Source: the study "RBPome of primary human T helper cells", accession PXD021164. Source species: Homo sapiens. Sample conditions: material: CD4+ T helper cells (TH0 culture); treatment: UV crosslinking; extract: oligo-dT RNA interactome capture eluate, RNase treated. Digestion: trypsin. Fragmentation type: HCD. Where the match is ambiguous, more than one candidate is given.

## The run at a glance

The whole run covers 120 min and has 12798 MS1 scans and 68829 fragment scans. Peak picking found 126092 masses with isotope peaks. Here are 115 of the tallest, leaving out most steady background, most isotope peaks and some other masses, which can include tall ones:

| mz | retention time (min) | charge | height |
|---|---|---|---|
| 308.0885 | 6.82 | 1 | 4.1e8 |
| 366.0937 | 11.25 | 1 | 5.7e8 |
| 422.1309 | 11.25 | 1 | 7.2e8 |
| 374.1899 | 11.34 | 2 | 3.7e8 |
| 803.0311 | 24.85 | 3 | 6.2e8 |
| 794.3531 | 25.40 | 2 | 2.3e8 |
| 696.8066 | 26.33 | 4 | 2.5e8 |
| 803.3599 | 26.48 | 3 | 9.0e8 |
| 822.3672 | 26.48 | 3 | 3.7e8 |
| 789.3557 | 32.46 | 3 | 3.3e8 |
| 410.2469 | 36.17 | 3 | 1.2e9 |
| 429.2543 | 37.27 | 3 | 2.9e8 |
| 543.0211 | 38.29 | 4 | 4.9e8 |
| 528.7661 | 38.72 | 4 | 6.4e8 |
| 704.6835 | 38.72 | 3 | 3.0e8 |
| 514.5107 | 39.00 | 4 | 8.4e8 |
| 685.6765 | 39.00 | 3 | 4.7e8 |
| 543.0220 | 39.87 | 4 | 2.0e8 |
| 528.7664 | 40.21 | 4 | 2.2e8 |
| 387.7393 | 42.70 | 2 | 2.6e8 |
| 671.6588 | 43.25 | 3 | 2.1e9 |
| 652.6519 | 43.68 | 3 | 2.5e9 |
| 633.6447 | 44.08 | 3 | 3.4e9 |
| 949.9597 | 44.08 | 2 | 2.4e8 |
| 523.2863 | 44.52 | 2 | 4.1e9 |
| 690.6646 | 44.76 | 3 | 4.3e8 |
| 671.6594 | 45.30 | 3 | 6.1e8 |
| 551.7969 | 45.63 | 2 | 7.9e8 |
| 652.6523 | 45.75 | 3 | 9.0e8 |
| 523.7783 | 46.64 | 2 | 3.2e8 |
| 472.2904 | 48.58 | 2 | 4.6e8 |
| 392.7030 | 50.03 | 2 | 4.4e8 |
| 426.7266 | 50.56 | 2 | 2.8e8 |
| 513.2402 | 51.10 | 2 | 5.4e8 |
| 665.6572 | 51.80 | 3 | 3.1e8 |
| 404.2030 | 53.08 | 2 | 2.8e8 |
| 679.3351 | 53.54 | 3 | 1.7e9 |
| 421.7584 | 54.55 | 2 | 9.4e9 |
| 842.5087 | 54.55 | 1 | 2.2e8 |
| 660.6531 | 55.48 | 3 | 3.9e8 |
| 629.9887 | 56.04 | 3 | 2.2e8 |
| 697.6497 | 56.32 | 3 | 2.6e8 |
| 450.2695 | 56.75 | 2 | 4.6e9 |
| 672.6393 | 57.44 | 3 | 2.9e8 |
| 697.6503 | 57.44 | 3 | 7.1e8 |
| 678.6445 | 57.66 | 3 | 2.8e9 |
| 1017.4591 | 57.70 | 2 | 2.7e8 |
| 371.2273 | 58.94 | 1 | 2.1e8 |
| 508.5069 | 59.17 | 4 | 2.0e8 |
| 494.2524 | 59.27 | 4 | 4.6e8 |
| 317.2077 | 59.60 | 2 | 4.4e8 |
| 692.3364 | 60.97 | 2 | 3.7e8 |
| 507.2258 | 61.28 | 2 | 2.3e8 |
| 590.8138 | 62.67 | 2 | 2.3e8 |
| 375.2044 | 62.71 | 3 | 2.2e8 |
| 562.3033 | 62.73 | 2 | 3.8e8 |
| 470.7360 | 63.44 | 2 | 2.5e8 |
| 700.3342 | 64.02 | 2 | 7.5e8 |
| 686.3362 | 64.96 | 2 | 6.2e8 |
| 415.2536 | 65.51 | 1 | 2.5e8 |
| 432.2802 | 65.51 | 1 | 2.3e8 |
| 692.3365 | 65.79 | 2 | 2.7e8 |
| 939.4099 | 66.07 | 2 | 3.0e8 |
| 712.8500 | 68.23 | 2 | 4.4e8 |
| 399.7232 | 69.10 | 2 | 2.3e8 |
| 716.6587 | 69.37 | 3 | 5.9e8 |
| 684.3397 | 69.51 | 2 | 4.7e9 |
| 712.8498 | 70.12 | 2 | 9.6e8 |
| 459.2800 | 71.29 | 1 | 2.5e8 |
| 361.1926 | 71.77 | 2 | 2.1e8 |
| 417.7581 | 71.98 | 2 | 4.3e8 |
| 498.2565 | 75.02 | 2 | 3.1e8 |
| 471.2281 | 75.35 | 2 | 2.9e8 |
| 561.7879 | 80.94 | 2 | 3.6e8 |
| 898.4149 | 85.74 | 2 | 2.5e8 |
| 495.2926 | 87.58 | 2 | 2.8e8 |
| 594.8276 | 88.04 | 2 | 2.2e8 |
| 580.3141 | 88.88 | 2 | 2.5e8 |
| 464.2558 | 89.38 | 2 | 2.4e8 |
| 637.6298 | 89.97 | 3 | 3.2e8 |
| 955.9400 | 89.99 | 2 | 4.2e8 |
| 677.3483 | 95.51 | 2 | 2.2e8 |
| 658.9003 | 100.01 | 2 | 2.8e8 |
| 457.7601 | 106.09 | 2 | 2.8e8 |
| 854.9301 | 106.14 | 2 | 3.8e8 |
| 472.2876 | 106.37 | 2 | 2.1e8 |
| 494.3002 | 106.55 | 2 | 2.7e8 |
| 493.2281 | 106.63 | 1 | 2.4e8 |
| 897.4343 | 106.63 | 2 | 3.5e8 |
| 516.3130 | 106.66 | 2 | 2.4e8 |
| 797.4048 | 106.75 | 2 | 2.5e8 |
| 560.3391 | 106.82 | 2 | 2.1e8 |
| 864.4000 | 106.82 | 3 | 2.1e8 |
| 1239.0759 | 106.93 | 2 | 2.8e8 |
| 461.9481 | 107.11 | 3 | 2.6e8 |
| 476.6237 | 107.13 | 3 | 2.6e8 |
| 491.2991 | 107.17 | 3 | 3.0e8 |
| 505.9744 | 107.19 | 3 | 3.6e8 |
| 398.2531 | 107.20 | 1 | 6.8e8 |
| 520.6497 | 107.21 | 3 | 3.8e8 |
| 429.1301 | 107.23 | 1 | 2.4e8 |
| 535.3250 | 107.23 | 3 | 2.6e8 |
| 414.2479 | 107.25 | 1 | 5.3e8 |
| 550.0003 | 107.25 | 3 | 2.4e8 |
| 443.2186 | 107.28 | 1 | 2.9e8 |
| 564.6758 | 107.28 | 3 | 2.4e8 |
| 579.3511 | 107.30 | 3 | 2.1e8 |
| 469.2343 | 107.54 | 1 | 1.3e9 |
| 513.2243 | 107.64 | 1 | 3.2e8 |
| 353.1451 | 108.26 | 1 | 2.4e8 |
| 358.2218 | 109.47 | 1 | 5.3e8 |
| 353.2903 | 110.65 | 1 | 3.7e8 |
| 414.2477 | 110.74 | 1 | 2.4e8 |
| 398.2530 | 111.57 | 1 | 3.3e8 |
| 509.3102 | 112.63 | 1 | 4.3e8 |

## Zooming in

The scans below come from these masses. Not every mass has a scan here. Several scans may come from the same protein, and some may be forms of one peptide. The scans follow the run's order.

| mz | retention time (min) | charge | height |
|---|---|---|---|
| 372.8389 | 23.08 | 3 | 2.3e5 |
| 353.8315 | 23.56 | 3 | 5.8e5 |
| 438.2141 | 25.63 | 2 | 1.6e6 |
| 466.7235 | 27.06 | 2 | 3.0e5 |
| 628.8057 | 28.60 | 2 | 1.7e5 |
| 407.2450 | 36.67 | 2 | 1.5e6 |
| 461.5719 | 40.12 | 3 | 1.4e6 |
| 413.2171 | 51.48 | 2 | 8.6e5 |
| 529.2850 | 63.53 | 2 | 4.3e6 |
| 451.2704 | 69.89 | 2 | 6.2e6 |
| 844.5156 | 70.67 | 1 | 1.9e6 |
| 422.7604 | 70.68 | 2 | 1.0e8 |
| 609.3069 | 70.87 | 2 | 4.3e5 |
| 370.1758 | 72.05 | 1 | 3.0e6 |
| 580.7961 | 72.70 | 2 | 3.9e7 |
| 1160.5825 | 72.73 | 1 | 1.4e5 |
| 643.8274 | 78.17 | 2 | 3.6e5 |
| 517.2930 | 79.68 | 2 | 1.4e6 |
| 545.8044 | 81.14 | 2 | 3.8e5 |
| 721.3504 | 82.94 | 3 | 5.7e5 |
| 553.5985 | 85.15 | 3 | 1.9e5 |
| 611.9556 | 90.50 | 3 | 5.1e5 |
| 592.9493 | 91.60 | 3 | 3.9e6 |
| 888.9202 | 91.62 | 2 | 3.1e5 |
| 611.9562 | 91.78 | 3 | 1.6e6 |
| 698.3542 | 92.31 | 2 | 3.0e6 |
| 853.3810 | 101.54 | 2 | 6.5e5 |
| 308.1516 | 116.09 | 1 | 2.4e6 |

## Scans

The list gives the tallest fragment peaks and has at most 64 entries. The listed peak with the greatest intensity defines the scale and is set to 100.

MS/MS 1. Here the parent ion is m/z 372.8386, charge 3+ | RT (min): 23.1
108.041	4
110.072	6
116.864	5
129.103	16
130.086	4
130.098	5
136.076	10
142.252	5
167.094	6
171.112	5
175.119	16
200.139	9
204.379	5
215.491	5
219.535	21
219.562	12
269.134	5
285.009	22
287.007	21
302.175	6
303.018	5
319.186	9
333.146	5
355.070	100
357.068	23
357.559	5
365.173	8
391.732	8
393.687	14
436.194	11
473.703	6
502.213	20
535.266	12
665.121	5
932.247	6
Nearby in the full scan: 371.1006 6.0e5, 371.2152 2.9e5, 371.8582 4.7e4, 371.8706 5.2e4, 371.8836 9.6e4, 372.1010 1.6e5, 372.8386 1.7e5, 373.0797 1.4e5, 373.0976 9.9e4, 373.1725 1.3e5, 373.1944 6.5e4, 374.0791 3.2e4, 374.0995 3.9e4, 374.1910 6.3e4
Rank 1: LGC[Carbamidomethyl]GH[Carbamidomethyl]VC[Carbamidomethyl]TR
Estimated probability: 90%
What each peak is: H immonium (110.072); b2 (171.112); y1 (175.119); y5^2 (365.173); y6^2 (393.687); y3 (436.194); y7^2 (473.703); y8^2 (502.213); y4 (535.266)

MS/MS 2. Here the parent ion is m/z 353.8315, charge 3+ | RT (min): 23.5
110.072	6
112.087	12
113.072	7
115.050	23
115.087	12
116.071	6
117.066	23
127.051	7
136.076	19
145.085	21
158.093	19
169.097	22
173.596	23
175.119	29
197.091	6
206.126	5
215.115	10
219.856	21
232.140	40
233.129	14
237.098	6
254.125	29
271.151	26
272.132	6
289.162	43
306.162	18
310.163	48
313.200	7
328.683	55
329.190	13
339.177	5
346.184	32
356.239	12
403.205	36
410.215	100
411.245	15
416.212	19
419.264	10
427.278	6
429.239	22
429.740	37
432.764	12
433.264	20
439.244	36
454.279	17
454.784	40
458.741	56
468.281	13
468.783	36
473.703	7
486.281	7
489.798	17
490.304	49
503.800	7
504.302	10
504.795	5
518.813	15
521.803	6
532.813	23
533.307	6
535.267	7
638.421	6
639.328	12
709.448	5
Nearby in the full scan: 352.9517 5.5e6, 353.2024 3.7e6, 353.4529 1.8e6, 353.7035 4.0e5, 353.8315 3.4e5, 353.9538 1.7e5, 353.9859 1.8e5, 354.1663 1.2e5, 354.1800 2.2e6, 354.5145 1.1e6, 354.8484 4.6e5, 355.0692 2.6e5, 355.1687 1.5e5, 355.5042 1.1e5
Against scan 1, this peptide measures about 57.02 Da lighter. Shared peaks include scan 1's y1 and y4. Shifted by that mass, divided by the ion's charge: that scan's y8^2 to 473.703.
Rank 1: LGC[Carbamidomethyl]GHVC[Carbamidomethyl]TR
Estimated probability: 90%
What each peak is: H immonium (110.072); R-NH3 immonium (112.087); y1-NH3 (158.093); y1 (175.119); y8^2 (473.703); y4 (535.267)

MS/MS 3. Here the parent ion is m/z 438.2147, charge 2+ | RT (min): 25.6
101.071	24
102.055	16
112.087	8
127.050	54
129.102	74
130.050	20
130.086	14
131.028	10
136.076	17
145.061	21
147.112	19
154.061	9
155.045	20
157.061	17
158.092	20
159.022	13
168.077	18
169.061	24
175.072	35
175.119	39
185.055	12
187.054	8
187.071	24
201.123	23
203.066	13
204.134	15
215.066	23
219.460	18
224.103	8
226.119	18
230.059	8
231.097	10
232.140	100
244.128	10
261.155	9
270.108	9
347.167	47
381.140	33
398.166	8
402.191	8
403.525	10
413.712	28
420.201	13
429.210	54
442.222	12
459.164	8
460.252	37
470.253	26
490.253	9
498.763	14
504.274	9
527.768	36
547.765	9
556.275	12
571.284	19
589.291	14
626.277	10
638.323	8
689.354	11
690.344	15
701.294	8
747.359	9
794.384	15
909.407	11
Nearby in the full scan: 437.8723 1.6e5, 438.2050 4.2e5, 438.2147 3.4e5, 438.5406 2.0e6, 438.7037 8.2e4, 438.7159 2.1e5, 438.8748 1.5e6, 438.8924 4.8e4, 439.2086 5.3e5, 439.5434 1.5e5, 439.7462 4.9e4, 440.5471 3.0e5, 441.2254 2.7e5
Rank 1: QGTEIDGR
Estimated probability: 99%
What each peak is: a1 (101.071); E immonium (102.055); R-NH3 immonium (112.087); a2 (158.092); b2-H2O (168.077); b2-NH3 (169.061); y1 (175.119); y2 (232.140); b3-NH3 (270.108); y3 (347.167); b4-H2O (398.166); precursor-H2O^2 (429.210); y4 (460.252); y5-H2O (571.284); y5 (589.291); b6-H2O (626.277); y6 (690.344); y7 (747.359)

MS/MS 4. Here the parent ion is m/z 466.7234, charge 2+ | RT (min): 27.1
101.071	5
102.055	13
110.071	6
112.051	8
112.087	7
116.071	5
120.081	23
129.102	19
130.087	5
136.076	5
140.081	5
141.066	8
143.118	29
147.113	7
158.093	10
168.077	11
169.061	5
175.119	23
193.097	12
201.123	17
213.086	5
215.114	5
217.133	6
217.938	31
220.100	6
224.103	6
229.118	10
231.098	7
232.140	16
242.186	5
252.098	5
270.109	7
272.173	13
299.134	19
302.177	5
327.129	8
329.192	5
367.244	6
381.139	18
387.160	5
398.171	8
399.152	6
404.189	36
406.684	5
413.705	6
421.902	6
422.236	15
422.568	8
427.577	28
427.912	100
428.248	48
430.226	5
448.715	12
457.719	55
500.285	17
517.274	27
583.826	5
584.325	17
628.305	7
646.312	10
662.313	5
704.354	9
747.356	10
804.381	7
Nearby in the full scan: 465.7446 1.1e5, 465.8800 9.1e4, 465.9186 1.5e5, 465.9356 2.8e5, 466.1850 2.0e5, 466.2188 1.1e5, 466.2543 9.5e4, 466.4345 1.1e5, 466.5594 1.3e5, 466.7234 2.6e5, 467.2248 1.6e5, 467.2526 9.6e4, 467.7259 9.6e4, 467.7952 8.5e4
Against scan 3, this peptide measures about 57.02 Da heavier. The peaks in common include that scan's y1 and y2. Moved by the same mass: that scan's y3 to 404.189, y4 to 517.274, y5 to 646.312, y6 to 747.356, y7 to 804.381.
Rank 1: QGTEID[Carbamidomethyl]GR
Estimated probability: 90%
What each peak is: a1 (101.071); E immonium (102.055); R-NH3 immonium (112.087); a2 (158.093); b2-H2O (168.077); b2-NH3 (169.061); y1 (175.119); y2-NH3 (215.114); y2 (232.140); b3-NH3 (270.109); y3-NH3 (387.160); b4-H2O (398.171); b4-NH3 (399.152); y3 (404.189); precursor-H2O^2 (457.719); y4 (517.274); y5-H2O (628.305); y5 (646.312); y6 (747.356); y7 (804.381)

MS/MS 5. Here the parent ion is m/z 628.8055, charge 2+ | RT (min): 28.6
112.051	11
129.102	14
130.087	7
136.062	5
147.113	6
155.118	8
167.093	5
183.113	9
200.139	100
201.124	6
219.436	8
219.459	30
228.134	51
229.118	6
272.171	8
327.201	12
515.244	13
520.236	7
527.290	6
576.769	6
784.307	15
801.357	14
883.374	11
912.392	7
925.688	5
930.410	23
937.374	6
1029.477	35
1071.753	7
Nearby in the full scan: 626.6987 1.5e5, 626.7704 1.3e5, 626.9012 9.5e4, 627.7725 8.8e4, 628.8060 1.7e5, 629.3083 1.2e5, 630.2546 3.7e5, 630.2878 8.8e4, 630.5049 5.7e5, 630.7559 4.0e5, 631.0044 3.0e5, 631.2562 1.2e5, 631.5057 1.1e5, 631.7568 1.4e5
Rank 1: NIVEC[Carbamidomethyl]NSH[Carbamidomethyl]VK
Estimated probability: 70%
What each peak is: y1-H2O (129.102); y1-NH3 (130.087); y1 (147.113); a2 (200.139); int(VE-CO) (201.124); b2 (228.134); int(VE) (229.118); b3 (327.201); y8^2 (515.244); y4 (527.290); y6 (801.357); y7-H2O (912.392); y7 (930.410); y8 (1029.477)

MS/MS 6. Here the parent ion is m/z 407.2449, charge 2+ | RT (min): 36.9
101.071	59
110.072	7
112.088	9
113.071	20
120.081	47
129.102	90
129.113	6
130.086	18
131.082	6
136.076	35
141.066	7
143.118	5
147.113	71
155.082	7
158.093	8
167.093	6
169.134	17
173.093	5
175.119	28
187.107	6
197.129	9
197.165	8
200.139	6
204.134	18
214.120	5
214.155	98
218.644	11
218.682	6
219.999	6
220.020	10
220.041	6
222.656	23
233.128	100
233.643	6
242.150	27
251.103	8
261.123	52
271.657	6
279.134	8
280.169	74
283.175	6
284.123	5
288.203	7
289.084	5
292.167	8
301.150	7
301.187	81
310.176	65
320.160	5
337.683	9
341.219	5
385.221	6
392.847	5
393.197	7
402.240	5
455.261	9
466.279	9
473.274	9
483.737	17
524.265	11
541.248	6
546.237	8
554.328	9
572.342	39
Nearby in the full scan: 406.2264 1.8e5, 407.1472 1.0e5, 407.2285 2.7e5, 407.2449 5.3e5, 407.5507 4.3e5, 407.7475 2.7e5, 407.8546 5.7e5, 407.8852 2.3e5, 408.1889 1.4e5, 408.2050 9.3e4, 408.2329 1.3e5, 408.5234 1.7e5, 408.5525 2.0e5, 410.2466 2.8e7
Rank 1: [Carbamidomethyl]-ALVATPGK
Estimated probability: 70%
What each peak is: a1 (101.071); y1-H2O (129.102); y1-NH3 (130.086); y1 (147.113); y2-NH3 (187.107); y2 (204.134); a2 (214.155); b2 (242.150); y3-H2O (283.175); y3 (301.187); b3 (341.219); y5-H2O (455.261); y5 (473.274); y6-H2O (554.328); y6 (572.342)

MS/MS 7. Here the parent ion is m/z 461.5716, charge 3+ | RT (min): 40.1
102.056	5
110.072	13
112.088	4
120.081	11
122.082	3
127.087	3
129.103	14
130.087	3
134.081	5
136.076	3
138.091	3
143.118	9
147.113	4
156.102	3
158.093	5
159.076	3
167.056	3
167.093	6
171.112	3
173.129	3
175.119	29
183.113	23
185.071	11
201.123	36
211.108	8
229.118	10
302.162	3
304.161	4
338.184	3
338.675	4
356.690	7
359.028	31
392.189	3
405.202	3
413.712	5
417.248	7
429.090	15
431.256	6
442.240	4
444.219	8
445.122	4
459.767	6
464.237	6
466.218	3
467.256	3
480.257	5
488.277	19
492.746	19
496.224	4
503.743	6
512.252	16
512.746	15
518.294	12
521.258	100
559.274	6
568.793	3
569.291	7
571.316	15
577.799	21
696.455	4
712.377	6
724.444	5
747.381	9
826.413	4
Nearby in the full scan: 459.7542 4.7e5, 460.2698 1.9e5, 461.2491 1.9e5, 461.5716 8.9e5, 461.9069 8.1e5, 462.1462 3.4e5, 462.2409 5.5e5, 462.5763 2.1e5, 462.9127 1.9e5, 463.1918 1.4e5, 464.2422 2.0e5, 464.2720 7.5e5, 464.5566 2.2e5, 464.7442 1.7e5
Rank 1: EVIGGTNH[Carbamidomethyl]TLER
Estimated probability: 90%
What each peak is: a1 (102.056); H immonium (110.072); R-NH3 immonium (112.088); int(IG-CO) (143.118); y1-NH3 (158.093); int(GT) (159.076); int(IG) (171.112); y1 (175.119); a2 (201.123); b2-H2O (211.108); b2 (229.118); y2 (304.161); y5^2 (356.690); y6-NH3^2 (405.202); y6^2 (413.712); y3 (417.248); y7^2 (464.237); y8^2 (492.746); y9-H2O^2 (512.252); y9-NH3^2 (512.746); y4 (518.294); y9^2 (521.258); y10-H2O^2 (568.793); y10-NH3^2 (569.291); y10^2 (577.799); y5 (712.377); y6 (826.413)

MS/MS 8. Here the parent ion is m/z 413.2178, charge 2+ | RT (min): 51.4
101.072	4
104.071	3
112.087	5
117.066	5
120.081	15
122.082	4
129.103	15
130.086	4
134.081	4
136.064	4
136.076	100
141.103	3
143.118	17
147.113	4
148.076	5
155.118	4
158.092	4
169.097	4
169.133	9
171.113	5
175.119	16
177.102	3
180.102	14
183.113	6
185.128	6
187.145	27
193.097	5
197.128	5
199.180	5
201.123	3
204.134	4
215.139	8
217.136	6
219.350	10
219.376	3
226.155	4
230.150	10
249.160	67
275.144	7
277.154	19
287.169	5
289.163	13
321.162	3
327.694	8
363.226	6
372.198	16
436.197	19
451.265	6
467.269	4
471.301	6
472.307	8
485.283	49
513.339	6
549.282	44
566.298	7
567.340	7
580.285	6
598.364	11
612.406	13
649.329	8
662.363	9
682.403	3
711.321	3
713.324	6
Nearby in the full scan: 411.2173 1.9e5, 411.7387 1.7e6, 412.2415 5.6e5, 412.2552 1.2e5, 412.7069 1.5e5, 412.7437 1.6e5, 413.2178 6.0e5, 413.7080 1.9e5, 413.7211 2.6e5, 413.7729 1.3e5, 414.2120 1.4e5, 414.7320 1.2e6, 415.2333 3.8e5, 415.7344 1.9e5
Rank 1: YLLM[Oxidation]GGR
Estimated probability: 99%
What each peak is: R-NH3 immonium (112.087); Y immonium (136.076); y1-NH3 (158.092); y1 (175.119); a2 (249.160); y5^2 (275.144); b2 (277.154); y3 (289.163); y4-CH4SO (372.198); y4 (436.197); y5-CH4SO (485.283); y5 (549.282); y6-CH4SO (598.364); y6 (662.363)

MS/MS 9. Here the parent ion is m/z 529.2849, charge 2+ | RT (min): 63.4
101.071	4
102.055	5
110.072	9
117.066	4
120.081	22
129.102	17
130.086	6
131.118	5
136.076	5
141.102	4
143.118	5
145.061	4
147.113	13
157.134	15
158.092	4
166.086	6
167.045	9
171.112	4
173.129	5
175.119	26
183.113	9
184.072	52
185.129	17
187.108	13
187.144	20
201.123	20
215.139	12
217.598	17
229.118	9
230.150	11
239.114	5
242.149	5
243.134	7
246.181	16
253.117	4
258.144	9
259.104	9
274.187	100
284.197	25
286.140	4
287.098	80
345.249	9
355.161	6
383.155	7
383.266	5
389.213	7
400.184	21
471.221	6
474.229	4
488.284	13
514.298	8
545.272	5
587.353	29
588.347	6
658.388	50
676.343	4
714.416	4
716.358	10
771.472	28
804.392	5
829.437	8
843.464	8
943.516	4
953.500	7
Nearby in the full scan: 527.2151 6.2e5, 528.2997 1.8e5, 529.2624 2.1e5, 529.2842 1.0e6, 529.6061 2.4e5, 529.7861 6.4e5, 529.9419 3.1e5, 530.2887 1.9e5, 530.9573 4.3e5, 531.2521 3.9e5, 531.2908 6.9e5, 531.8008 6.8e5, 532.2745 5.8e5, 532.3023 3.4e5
Rank 1: ND[Carbamidomethyl]LAVVDVR
Estimated probability: 55%
Runners-up: [Carbamidomethyl]-NDLAVVDVR 35%
Localization is not certain.
What each peak is under the best match: int(AV-CO) (143.118); int(LA-CO) (157.134); y1-NH3 (158.092); int(AV) (171.112); y1 (175.119); int(LA) (185.129); int(D[Carbamidomethyl]L-CO) (258.144); a2 (259.104); y2 (274.187); int(LAV) (284.197); int(D[Carbamidomethyl]L) (286.140); b2 (287.098); b3-NH3 (383.155); int(LAVV) (383.266); y3 (389.213); b3 (400.184); b4 (471.221); y4 (488.284); y5 (587.353); y6 (658.388); y7 (771.472); y8 (943.516)

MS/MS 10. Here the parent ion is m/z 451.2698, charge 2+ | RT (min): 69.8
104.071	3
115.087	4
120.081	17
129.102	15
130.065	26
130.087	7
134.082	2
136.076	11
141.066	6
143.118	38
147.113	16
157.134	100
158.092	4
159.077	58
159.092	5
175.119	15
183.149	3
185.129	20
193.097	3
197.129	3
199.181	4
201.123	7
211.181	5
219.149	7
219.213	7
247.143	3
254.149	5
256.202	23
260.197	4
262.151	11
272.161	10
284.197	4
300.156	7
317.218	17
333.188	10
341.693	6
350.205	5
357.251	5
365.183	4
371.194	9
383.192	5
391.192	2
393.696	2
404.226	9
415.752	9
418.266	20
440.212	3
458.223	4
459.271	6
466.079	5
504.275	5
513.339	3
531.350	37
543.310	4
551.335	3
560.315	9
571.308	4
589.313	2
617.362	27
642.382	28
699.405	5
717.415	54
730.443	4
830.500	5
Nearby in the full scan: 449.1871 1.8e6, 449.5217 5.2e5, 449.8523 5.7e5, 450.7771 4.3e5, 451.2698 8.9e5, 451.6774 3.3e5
Rank 1: ALE[Carbamidomethyl]LTGLK
Estimated probability: 90%
What each peak is: y1-H2O (129.102); y1-NH3 (130.087); int(TG-H2O) (141.066); y1 (147.113); a2 (157.134); int(TG) (159.077); b2 (185.129); y4-NH3^2 (201.123); int(LTG-H2O) (254.149); y2 (260.197); int(LTG) (272.161); int(LE[Carbamidomethyl]) (300.156); y3 (317.218); y6-H2O^2 (350.205); b3 (371.194); y7^2 (415.752); y4 (418.266); int(E[Carbamidomethyl]LTG) (458.223); y5-H2O (513.339); y5 (531.350); y6-H2O (699.405); y6 (717.415); y7 (830.500)

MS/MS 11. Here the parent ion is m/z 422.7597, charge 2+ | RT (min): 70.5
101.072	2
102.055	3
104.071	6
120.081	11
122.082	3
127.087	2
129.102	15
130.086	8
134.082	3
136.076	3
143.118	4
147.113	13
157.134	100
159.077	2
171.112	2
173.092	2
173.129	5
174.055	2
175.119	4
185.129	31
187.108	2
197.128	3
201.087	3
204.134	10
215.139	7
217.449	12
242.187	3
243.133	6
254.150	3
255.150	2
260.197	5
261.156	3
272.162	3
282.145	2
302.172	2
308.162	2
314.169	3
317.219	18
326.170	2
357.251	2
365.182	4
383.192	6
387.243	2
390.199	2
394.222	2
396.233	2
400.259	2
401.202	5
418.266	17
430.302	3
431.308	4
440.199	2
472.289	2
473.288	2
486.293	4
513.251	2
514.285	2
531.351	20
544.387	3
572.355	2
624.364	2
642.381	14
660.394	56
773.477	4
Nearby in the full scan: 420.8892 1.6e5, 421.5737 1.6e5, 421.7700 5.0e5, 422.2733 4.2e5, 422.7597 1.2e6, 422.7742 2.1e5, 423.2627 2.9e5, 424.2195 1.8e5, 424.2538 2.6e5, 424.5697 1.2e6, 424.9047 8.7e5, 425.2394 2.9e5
Against scan 10, this peptide measures about 57.02 Da lighter. The peaks in common include that scan's b2, y1, y2, y3, y4 and y5. Shifted by that mass, divided by the ion's charge: that scan's b3 to 314.169, y6 to 660.394, y7 to 773.477, y7^2 to 387.243.
Rank 1: ALELTGLK
Estimated probability: 99%
What each peak is: E immonium (102.055); y1-H2O (129.102); y1-NH3 (130.086); int(GL-CO) (143.118); y1 (147.113); a2 (157.134); int(TG) (159.077); int(GL) (171.112); b2 (185.129); int(LT-H2O) (197.128); int(LT) (215.139); y2-H2O (242.187); int(LE) (243.133); int(LTG-H2O) (254.150); y2 (260.197); int(LTG) (272.162); b3 (314.169); y3 (317.219); y7^2 (387.243); y4-H2O (400.259); int(ELTG) (401.202); y4 (418.266); y5 (531.351); y6-H2O (642.381); y6 (660.394); y7 (773.477)

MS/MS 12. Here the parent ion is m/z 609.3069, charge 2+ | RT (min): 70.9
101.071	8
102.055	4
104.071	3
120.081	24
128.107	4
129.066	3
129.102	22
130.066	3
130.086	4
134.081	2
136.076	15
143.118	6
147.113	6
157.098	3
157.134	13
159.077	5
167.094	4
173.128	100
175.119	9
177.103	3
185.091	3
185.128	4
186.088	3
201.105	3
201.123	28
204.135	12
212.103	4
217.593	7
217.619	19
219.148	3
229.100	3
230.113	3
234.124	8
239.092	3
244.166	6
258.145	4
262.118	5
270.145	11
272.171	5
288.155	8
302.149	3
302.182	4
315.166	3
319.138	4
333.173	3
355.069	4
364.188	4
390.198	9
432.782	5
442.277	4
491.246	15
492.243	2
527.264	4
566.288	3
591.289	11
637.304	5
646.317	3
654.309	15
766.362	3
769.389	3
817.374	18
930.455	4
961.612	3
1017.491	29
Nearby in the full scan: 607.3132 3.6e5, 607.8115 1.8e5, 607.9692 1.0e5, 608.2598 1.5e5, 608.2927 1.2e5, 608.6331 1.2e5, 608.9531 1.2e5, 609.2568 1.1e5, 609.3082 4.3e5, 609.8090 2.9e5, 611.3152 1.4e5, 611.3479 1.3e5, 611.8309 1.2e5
Rank 1: SISLYYTGE[Carbamidomethyl]K
Estimated probability: 75%
What each peak is: y1-H2O (129.102); y1-NH3 (130.086); Y immonium (136.076); y1 (147.113); int(TG) (159.077); a2 (173.128); b2 (201.123); b3-H2O (270.145); b3 (288.155); y2-H2O (315.166); y2 (333.173); int(SLY) (364.188); y3 (390.198); y4 (491.246); y5 (654.309); y6 (817.374); y7 (930.455); y8 (1017.491)

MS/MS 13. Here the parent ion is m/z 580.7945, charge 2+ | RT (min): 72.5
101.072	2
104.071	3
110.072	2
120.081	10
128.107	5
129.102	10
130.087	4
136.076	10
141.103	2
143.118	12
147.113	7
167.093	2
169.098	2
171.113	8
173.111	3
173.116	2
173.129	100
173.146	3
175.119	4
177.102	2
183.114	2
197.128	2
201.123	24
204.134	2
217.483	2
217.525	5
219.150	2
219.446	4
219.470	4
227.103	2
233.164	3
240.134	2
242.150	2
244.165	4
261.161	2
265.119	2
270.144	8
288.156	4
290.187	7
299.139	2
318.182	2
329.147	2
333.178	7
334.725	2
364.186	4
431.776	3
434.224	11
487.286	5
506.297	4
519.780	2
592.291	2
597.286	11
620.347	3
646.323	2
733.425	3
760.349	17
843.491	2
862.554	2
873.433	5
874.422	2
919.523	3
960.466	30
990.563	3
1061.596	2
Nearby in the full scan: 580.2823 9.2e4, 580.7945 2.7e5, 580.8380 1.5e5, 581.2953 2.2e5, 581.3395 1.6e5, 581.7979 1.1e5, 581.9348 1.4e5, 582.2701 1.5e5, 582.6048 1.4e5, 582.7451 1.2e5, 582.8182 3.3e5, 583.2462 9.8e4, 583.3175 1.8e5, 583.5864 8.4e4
Rank 1: SISLYYTGEK
Estimated probability: 99%
What each peak is: y1-H2O (129.102); y1-NH3 (130.087); Y immonium (136.076); y1 (147.113); a2 (173.129); b2-H2O (183.114); b2 (201.123); int(YT) (265.119); b3-H2O (270.144); b3 (288.156); y3 (333.178); int(SLY) (364.186); y4 (434.224); y5 (597.286); y6 (760.349); y7 (873.433); y8 (960.466)

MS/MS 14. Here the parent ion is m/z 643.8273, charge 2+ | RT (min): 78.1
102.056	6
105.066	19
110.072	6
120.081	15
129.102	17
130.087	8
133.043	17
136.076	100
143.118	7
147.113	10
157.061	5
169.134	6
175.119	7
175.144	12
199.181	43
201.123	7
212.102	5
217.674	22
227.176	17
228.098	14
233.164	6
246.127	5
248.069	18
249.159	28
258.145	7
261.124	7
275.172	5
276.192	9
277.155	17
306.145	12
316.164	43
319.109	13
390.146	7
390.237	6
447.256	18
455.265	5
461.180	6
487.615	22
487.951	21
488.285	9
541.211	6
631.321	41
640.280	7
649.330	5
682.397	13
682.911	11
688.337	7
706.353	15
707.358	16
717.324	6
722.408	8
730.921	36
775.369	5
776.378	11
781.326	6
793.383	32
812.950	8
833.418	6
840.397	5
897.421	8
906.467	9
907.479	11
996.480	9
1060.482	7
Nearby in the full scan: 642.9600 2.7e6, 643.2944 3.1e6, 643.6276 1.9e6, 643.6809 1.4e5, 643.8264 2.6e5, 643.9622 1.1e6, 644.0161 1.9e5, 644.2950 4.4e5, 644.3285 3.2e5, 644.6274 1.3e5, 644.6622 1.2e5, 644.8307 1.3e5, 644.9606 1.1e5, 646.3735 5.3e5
Rank 1: LLYGSLVC[Carbamidomethyl]M[Oxidation]SK
Estimated probability: 99%
What each peak is: y1-H2O (129.102); y1-NH3 (130.087); C(cam) immonium (133.043); Y immonium (136.076); y1 (147.113); a2 (199.181); b2 (227.176); int(GSL) (258.145); b3 (390.237); b4 (447.256); y4 (541.211); y5 (640.280); y8-CH4SO (833.418); y7 (840.397); y8 (897.421); b8 (906.467); y9-CH4SO (996.480); y9 (1060.482)

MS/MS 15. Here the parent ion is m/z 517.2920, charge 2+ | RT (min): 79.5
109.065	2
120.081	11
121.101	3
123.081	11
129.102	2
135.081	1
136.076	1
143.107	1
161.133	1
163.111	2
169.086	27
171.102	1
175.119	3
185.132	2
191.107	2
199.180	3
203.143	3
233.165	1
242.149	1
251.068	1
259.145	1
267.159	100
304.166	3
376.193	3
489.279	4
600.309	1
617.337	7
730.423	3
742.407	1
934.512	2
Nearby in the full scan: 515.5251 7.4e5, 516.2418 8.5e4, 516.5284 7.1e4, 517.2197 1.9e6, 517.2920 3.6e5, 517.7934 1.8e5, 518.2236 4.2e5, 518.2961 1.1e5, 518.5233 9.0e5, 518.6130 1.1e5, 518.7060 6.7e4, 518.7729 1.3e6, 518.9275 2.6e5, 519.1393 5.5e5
Rank 1: VGFLQISNR
Estimated probability: 99%
What each peak is: F immonium (120.081); a2 (129.102); y1 (175.119); b3 (304.166); y3 (376.193); y4 (489.279); y5-NH3 (600.309); y5 (617.337); y6 (730.423); y8 (934.512)

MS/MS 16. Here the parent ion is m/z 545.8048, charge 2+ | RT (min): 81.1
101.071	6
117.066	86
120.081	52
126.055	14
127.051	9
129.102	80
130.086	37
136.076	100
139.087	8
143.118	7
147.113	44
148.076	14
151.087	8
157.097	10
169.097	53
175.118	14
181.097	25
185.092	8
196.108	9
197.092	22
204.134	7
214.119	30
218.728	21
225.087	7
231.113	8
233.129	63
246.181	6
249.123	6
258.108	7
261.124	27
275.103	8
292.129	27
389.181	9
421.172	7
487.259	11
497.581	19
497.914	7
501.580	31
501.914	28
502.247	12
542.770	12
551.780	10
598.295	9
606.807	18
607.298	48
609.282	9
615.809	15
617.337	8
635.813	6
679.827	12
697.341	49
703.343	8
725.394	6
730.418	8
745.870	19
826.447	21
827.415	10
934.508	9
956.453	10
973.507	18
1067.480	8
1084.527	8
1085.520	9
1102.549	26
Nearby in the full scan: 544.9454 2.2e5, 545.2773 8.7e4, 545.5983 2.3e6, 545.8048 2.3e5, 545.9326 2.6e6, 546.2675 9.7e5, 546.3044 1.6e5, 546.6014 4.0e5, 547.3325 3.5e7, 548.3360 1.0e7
Compared with scan 15, this peptide measures about 57.03 Da heavier. Shared peaks include scan 15's y1, y5, y6 and y8.
Rank 1: [Carbamidomethyl]-VGFLQISNR
Estimated probability: 55%
What each peak is: Q immonium (101.071); F immonium (120.081); a1 (129.102); b1 (157.097); y1 (175.118); b2-H2O (196.108); b2 (214.119); y5 (617.337); y6 (730.418); y8 (934.508)

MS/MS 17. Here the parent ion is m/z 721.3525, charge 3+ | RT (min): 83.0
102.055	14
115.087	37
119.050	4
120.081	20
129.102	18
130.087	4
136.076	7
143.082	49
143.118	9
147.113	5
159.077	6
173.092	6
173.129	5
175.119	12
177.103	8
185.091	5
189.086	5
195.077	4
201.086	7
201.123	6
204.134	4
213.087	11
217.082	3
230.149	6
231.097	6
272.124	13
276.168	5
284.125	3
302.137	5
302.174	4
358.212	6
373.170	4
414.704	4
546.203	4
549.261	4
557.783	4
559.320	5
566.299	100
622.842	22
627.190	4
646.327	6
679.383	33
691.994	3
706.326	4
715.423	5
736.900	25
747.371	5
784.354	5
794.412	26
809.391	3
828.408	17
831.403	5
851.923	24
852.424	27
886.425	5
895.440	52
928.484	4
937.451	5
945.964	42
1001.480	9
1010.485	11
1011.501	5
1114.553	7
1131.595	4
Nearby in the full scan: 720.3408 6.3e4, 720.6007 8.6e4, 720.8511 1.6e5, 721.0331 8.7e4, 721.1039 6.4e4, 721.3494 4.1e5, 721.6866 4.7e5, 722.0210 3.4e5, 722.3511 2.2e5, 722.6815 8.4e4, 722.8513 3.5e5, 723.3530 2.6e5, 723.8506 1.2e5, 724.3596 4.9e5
Rank 1: AAETSDDDLIPFGDRPTVSR
Estimated probability: 99%
What each peak is: E immonium (102.055); a2 (115.087); F immonium (120.081); b2 (143.082); int(AE-CO) (173.092); int(TV-CO) (173.129); y1 (175.119); int(TS) (189.086); int(AE) (201.086); int(TV) (201.123); int(ET-H2O) (213.087); int(ET) (231.097); b3 (272.124); int(AET-H2O) (284.125); int(AET) (302.137); y6^2 (358.212); b4 (373.170); y10-NH3^2 (557.783); y5 (559.320); y10^2 (566.299); y11^2 (622.842); y12^2 (679.383); y6 (715.423); y13^2 (736.900); y14^2 (794.412); y15^2 (851.923); y15^2 13C (852.424); y16^2 (895.440); y17-NH3^2 (937.451); y17^2 (945.964); y18-H2O^2 (1001.480); y18^2 (1010.485); y10 (1131.595)

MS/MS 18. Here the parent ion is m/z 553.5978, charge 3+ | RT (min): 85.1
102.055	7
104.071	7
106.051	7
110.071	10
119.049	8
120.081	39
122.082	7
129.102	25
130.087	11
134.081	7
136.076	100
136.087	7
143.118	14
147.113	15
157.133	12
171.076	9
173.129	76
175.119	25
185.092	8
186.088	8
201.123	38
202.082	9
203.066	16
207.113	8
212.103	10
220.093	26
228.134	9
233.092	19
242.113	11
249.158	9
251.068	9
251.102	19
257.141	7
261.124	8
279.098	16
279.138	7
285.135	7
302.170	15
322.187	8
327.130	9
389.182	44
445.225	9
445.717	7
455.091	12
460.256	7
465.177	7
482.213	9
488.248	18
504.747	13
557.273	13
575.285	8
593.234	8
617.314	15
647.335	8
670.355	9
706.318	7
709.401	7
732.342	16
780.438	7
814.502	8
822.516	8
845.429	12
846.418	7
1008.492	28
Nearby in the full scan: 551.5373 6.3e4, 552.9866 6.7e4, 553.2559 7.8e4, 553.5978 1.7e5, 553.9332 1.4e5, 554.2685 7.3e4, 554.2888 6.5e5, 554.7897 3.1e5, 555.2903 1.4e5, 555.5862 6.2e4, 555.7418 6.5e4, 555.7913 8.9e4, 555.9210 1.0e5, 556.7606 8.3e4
Rank 1: YDSTAIYLDTH[Carbamidomethyl]FR
Estimated probability: 75%
What each peak is: H immonium (110.071); F immonium (120.081); Y immonium (136.076); y1 (175.119); a2 (251.102); b2 (279.098); y2 (322.187); y7^2 (504.747); y4 (617.314); y10^2 (647.335); y5 (732.342); y6 (845.429); y7 (1008.492)

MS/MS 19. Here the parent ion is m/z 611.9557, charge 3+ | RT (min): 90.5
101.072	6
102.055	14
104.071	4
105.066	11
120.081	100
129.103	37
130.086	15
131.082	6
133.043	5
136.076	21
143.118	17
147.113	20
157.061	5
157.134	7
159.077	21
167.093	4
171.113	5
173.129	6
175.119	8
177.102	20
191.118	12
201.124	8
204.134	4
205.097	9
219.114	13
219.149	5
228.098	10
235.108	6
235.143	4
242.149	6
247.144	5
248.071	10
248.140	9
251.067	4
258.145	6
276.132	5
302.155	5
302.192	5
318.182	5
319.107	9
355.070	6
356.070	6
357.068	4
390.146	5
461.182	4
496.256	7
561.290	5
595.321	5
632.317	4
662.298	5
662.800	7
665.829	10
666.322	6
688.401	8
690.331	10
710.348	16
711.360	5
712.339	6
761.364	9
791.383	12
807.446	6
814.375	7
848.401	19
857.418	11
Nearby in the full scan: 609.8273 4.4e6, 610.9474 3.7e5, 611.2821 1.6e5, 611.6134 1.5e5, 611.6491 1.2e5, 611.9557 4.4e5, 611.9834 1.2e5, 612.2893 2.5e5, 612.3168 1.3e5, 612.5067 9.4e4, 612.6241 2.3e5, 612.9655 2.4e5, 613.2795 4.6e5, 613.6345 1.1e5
Rank 1: KFGYVDFESAED[Carbamidomethyl]LEK
Estimated probability: 60%
Runners-up: KFGYVDFESAE[Carbamidomethyl]DLEK 5%; KFGYVDFESAEDLE[Carbamidomethyl]K 5%
Localization is not certain.
What each peak is under the best match: E immonium (102.055); F immonium (120.081); y1-H2O (129.103); y1-NH3 (130.086); Y immonium (136.076); y1 (147.113); y2-H2O (258.145); b4 (496.256); y4 (561.290); b5 (595.321); y5 (690.331); b6 (710.348); y6 (761.364); y7 (848.401); b7 (857.418)

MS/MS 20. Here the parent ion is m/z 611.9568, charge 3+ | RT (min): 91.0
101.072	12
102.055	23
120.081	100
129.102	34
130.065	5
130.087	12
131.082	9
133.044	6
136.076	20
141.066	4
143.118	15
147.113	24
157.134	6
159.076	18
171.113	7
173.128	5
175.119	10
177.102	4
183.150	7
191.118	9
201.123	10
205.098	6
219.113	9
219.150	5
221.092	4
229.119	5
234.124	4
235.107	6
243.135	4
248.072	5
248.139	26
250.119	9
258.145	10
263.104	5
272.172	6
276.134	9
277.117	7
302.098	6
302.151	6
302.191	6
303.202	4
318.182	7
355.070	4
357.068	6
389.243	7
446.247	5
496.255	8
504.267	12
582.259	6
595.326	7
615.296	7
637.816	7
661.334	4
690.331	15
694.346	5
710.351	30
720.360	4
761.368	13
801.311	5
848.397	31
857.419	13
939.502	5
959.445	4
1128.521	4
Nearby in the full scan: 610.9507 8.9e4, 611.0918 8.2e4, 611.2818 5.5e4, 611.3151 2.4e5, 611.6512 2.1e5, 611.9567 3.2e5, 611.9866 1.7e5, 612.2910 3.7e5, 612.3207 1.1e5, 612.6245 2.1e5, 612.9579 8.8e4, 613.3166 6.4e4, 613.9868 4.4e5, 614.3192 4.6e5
Rank 1: KFGYVDFESAE[Carbamidomethyl]DLEK
Estimated probability: 70%
What each peak is: E immonium (102.055); F immonium (120.081); y1-H2O (129.102); y1-NH3 (130.087); int(SA-CO) (131.082); Y immonium (136.076); int(SA-H2O) (141.066); y1 (147.113); int(SA) (159.076); int(FG-CO) (177.102); int(DL-CO) (201.123); int(FG) (205.098); int(GY) (221.092); int(DL) (229.119); int(DF-CO) (235.107); int(LE) (243.135); y2-H2O (258.145); int(DF) (263.104); int(FE) (277.117); int(E[Carbamidomethyl]D) (302.098); y3 (389.243); b4 (496.255); y4 (504.267); b5 (595.326); y5 (690.331); b6 (710.351); y6 (761.368); y7 (848.397); b7 (857.419)

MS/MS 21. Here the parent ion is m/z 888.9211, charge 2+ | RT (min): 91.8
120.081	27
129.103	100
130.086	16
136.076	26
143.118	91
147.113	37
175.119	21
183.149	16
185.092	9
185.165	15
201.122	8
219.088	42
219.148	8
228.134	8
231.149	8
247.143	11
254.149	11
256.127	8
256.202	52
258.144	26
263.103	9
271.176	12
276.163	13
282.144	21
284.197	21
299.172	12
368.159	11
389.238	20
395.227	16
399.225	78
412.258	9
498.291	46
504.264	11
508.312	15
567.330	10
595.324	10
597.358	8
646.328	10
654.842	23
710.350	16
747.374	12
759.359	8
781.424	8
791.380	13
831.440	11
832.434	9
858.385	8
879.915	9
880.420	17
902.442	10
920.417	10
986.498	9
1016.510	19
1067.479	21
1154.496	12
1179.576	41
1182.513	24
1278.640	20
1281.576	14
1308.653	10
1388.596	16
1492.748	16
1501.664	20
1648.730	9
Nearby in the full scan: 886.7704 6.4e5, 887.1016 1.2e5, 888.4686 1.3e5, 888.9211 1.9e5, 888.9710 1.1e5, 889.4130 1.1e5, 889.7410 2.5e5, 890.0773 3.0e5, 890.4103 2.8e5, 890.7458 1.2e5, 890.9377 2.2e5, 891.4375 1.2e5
Rank 1: KFGYVDFESAEDLEK
Estimated probability: 99%
What each peak is: F immonium (120.081); y1-H2O (129.103); y1-NH3 (130.086); Y immonium (136.076); y1 (147.113); y2-H2O (258.144); int(FGY) (368.159); y3 (389.238); y4 (504.264); a5 (567.330); b5 (595.324); b6 (710.350); y7 (791.380); precursor-H2O^2 (879.915); precursor-H2O^2 13C (880.420); y8 (920.417); y9 (1067.479); y10 (1182.513); y11 (1281.576); b12 (1388.596); b13 (1501.664); y14 (1648.730)

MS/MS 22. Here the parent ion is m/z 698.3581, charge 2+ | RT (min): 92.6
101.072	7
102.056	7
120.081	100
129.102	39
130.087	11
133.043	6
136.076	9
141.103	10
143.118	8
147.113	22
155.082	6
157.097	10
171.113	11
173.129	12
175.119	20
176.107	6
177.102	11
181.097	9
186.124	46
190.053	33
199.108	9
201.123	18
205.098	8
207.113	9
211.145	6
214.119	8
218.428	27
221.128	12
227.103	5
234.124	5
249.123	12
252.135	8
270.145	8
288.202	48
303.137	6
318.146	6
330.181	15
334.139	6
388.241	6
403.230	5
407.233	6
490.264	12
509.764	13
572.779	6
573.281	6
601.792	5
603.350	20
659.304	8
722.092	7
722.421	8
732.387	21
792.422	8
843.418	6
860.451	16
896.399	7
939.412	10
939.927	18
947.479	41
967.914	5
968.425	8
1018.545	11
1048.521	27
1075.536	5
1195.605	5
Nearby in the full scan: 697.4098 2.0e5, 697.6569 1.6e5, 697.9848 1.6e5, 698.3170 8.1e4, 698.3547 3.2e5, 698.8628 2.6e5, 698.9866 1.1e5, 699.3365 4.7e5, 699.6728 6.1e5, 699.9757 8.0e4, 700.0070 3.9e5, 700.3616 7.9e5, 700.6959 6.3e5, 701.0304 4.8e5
Rank 1: LSFTSQELSDLR
Estimated probability: 99%
What each peak is: Q immonium (101.072); E immonium (102.056); F immonium (120.081); a2 (173.129); y1 (175.119); b2 (201.123); int(FT-CO) (221.128); int(FT) (249.123); y2 (288.202); b3-H2O (330.181); y3 (403.230); y4 (490.264); y5 (603.350); y6 (732.387); y7-NH3 (843.418); y7 (860.451); y8 (947.479); y9 (1048.521); y10 (1195.605)

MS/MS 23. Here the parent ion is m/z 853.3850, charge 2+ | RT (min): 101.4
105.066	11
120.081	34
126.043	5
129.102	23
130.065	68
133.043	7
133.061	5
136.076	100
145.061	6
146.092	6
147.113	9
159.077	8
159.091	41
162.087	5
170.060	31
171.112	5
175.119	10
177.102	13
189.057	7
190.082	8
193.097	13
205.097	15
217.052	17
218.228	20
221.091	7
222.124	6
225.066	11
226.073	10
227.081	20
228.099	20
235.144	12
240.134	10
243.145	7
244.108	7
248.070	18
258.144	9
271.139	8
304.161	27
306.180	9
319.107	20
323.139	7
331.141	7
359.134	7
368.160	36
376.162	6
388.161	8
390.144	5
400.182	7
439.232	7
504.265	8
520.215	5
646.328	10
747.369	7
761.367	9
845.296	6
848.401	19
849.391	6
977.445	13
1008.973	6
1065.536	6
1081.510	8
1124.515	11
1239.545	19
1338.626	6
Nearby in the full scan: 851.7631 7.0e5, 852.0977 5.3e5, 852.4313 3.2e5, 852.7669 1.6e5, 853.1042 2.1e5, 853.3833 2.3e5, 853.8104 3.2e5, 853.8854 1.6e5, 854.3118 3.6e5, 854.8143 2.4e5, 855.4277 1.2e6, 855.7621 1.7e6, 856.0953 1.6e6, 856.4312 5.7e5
Rank 1: FGYVDFESAE[Carbamidomethyl]DLEK
Estimated probability: 70%
What each peak is: F immonium (120.081); y1-H2O (129.102); Y immonium (136.076); y1 (147.113); a2 (177.102); b2 (205.097); y2-H2O (258.144); b3 (368.160); y4 (504.265); y6 (761.367); y7 (848.401); y8 (977.445); y9 (1124.515); y10 (1239.545); y11 (1338.626)

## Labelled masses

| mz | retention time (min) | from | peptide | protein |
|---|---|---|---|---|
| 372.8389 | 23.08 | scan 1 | LGC[Carbamidomethyl]GH[Carbamidomethyl]VC[Carbamidomethyl]TR | ZNFX1 |
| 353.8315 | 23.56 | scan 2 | LGC[Carbamidomethyl]GHVC[Carbamidomethyl]TR | ZNFX1 |
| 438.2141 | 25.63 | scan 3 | QGTEIDGR | NCL |
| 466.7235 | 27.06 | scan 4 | QGTEID[Carbamidomethyl]GR | NCL |
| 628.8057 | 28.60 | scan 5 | NIVEC[Carbamidomethyl]NSH[Carbamidomethyl]VK (uncertain) | ZNFX1, if the peptide is right |
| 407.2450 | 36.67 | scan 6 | [Carbamidomethyl]-ALVATPGK (uncertain) | NCL, if the peptide is right |
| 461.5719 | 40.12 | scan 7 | EVIGGTNH[Carbamidomethyl]TLER | ZNFX1 |
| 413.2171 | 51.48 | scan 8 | YLLM[Oxidation]GGR | ZNFX1 |
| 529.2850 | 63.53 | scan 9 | ND[Carbamidomethyl]LAVVDVR (site uncertain) | NCL |
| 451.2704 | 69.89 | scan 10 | ALE[Carbamidomethyl]LTGLK | NCL |
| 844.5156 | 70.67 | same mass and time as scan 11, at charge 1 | ALELTGLK | NCL |
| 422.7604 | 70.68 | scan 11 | ALELTGLK | NCL |
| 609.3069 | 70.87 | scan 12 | SISLYYTGE[Carbamidomethyl]K (uncertain) | NCL, if the peptide is right |
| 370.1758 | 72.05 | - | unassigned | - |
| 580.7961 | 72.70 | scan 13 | SISLYYTGEK | NCL |
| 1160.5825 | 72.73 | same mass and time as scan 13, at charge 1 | SISLYYTGEK | NCL |
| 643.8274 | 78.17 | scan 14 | LLYGSLVC[Carbamidomethyl]M[Oxidation]SK | ZNFX1 |
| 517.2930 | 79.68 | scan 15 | VGFLQISNR | ZNFX1 |
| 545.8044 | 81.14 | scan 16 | [Carbamidomethyl]-VGFLQISNR (uncertain) | ZNFX1, if the peptide is right |
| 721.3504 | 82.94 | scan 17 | AAETSDDDLIPFGDRPTVSR | RC3H1 |
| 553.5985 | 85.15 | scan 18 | YDSTAIYLDTH[Carbamidomethyl]FR (uncertain) | ZNFX1, if the peptide is right |
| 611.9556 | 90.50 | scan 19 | KFGYVDFESAED[Carbamidomethyl]LEK (uncertain) | NCL, if the peptide is right |
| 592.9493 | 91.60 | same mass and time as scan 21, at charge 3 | KFGYVDFESAEDLEK | NCL |
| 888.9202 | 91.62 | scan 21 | KFGYVDFESAEDLEK | NCL |
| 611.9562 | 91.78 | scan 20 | KFGYVDFESAE[Carbamidomethyl]DLEK (uncertain) | NCL, if the peptide is right |
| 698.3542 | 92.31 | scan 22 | LSFTSQELSDLR | ZNFX1 |
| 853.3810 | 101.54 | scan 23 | FGYVDFESAE[Carbamidomethyl]DLEK (uncertain) | NCL, if the peptide is right |
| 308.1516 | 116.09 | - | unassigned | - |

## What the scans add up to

- Scans 1, 2, 7, 8, 14, 15 and 22: 6 peptides of NFX1-type zinc finger-containing protein 1 (ZNFX1, Q9P2E3). These scans cover residues 448-458, 548-554, 1208-1216, 1296-1304, 1746-1757 and 1874-1885 of its 1918 residues. Scans 5, 16 and 18 may belong here too.
- Scans 3, 4, 9, 10, 11, 13 and 21: 5 peptides of Nucleolin (NCL, P19338). These scans cover residues 334-342, 348-370 and 450-467 of its 710 residues. Scans 6, 12, 19, 20 and 23 may belong here too.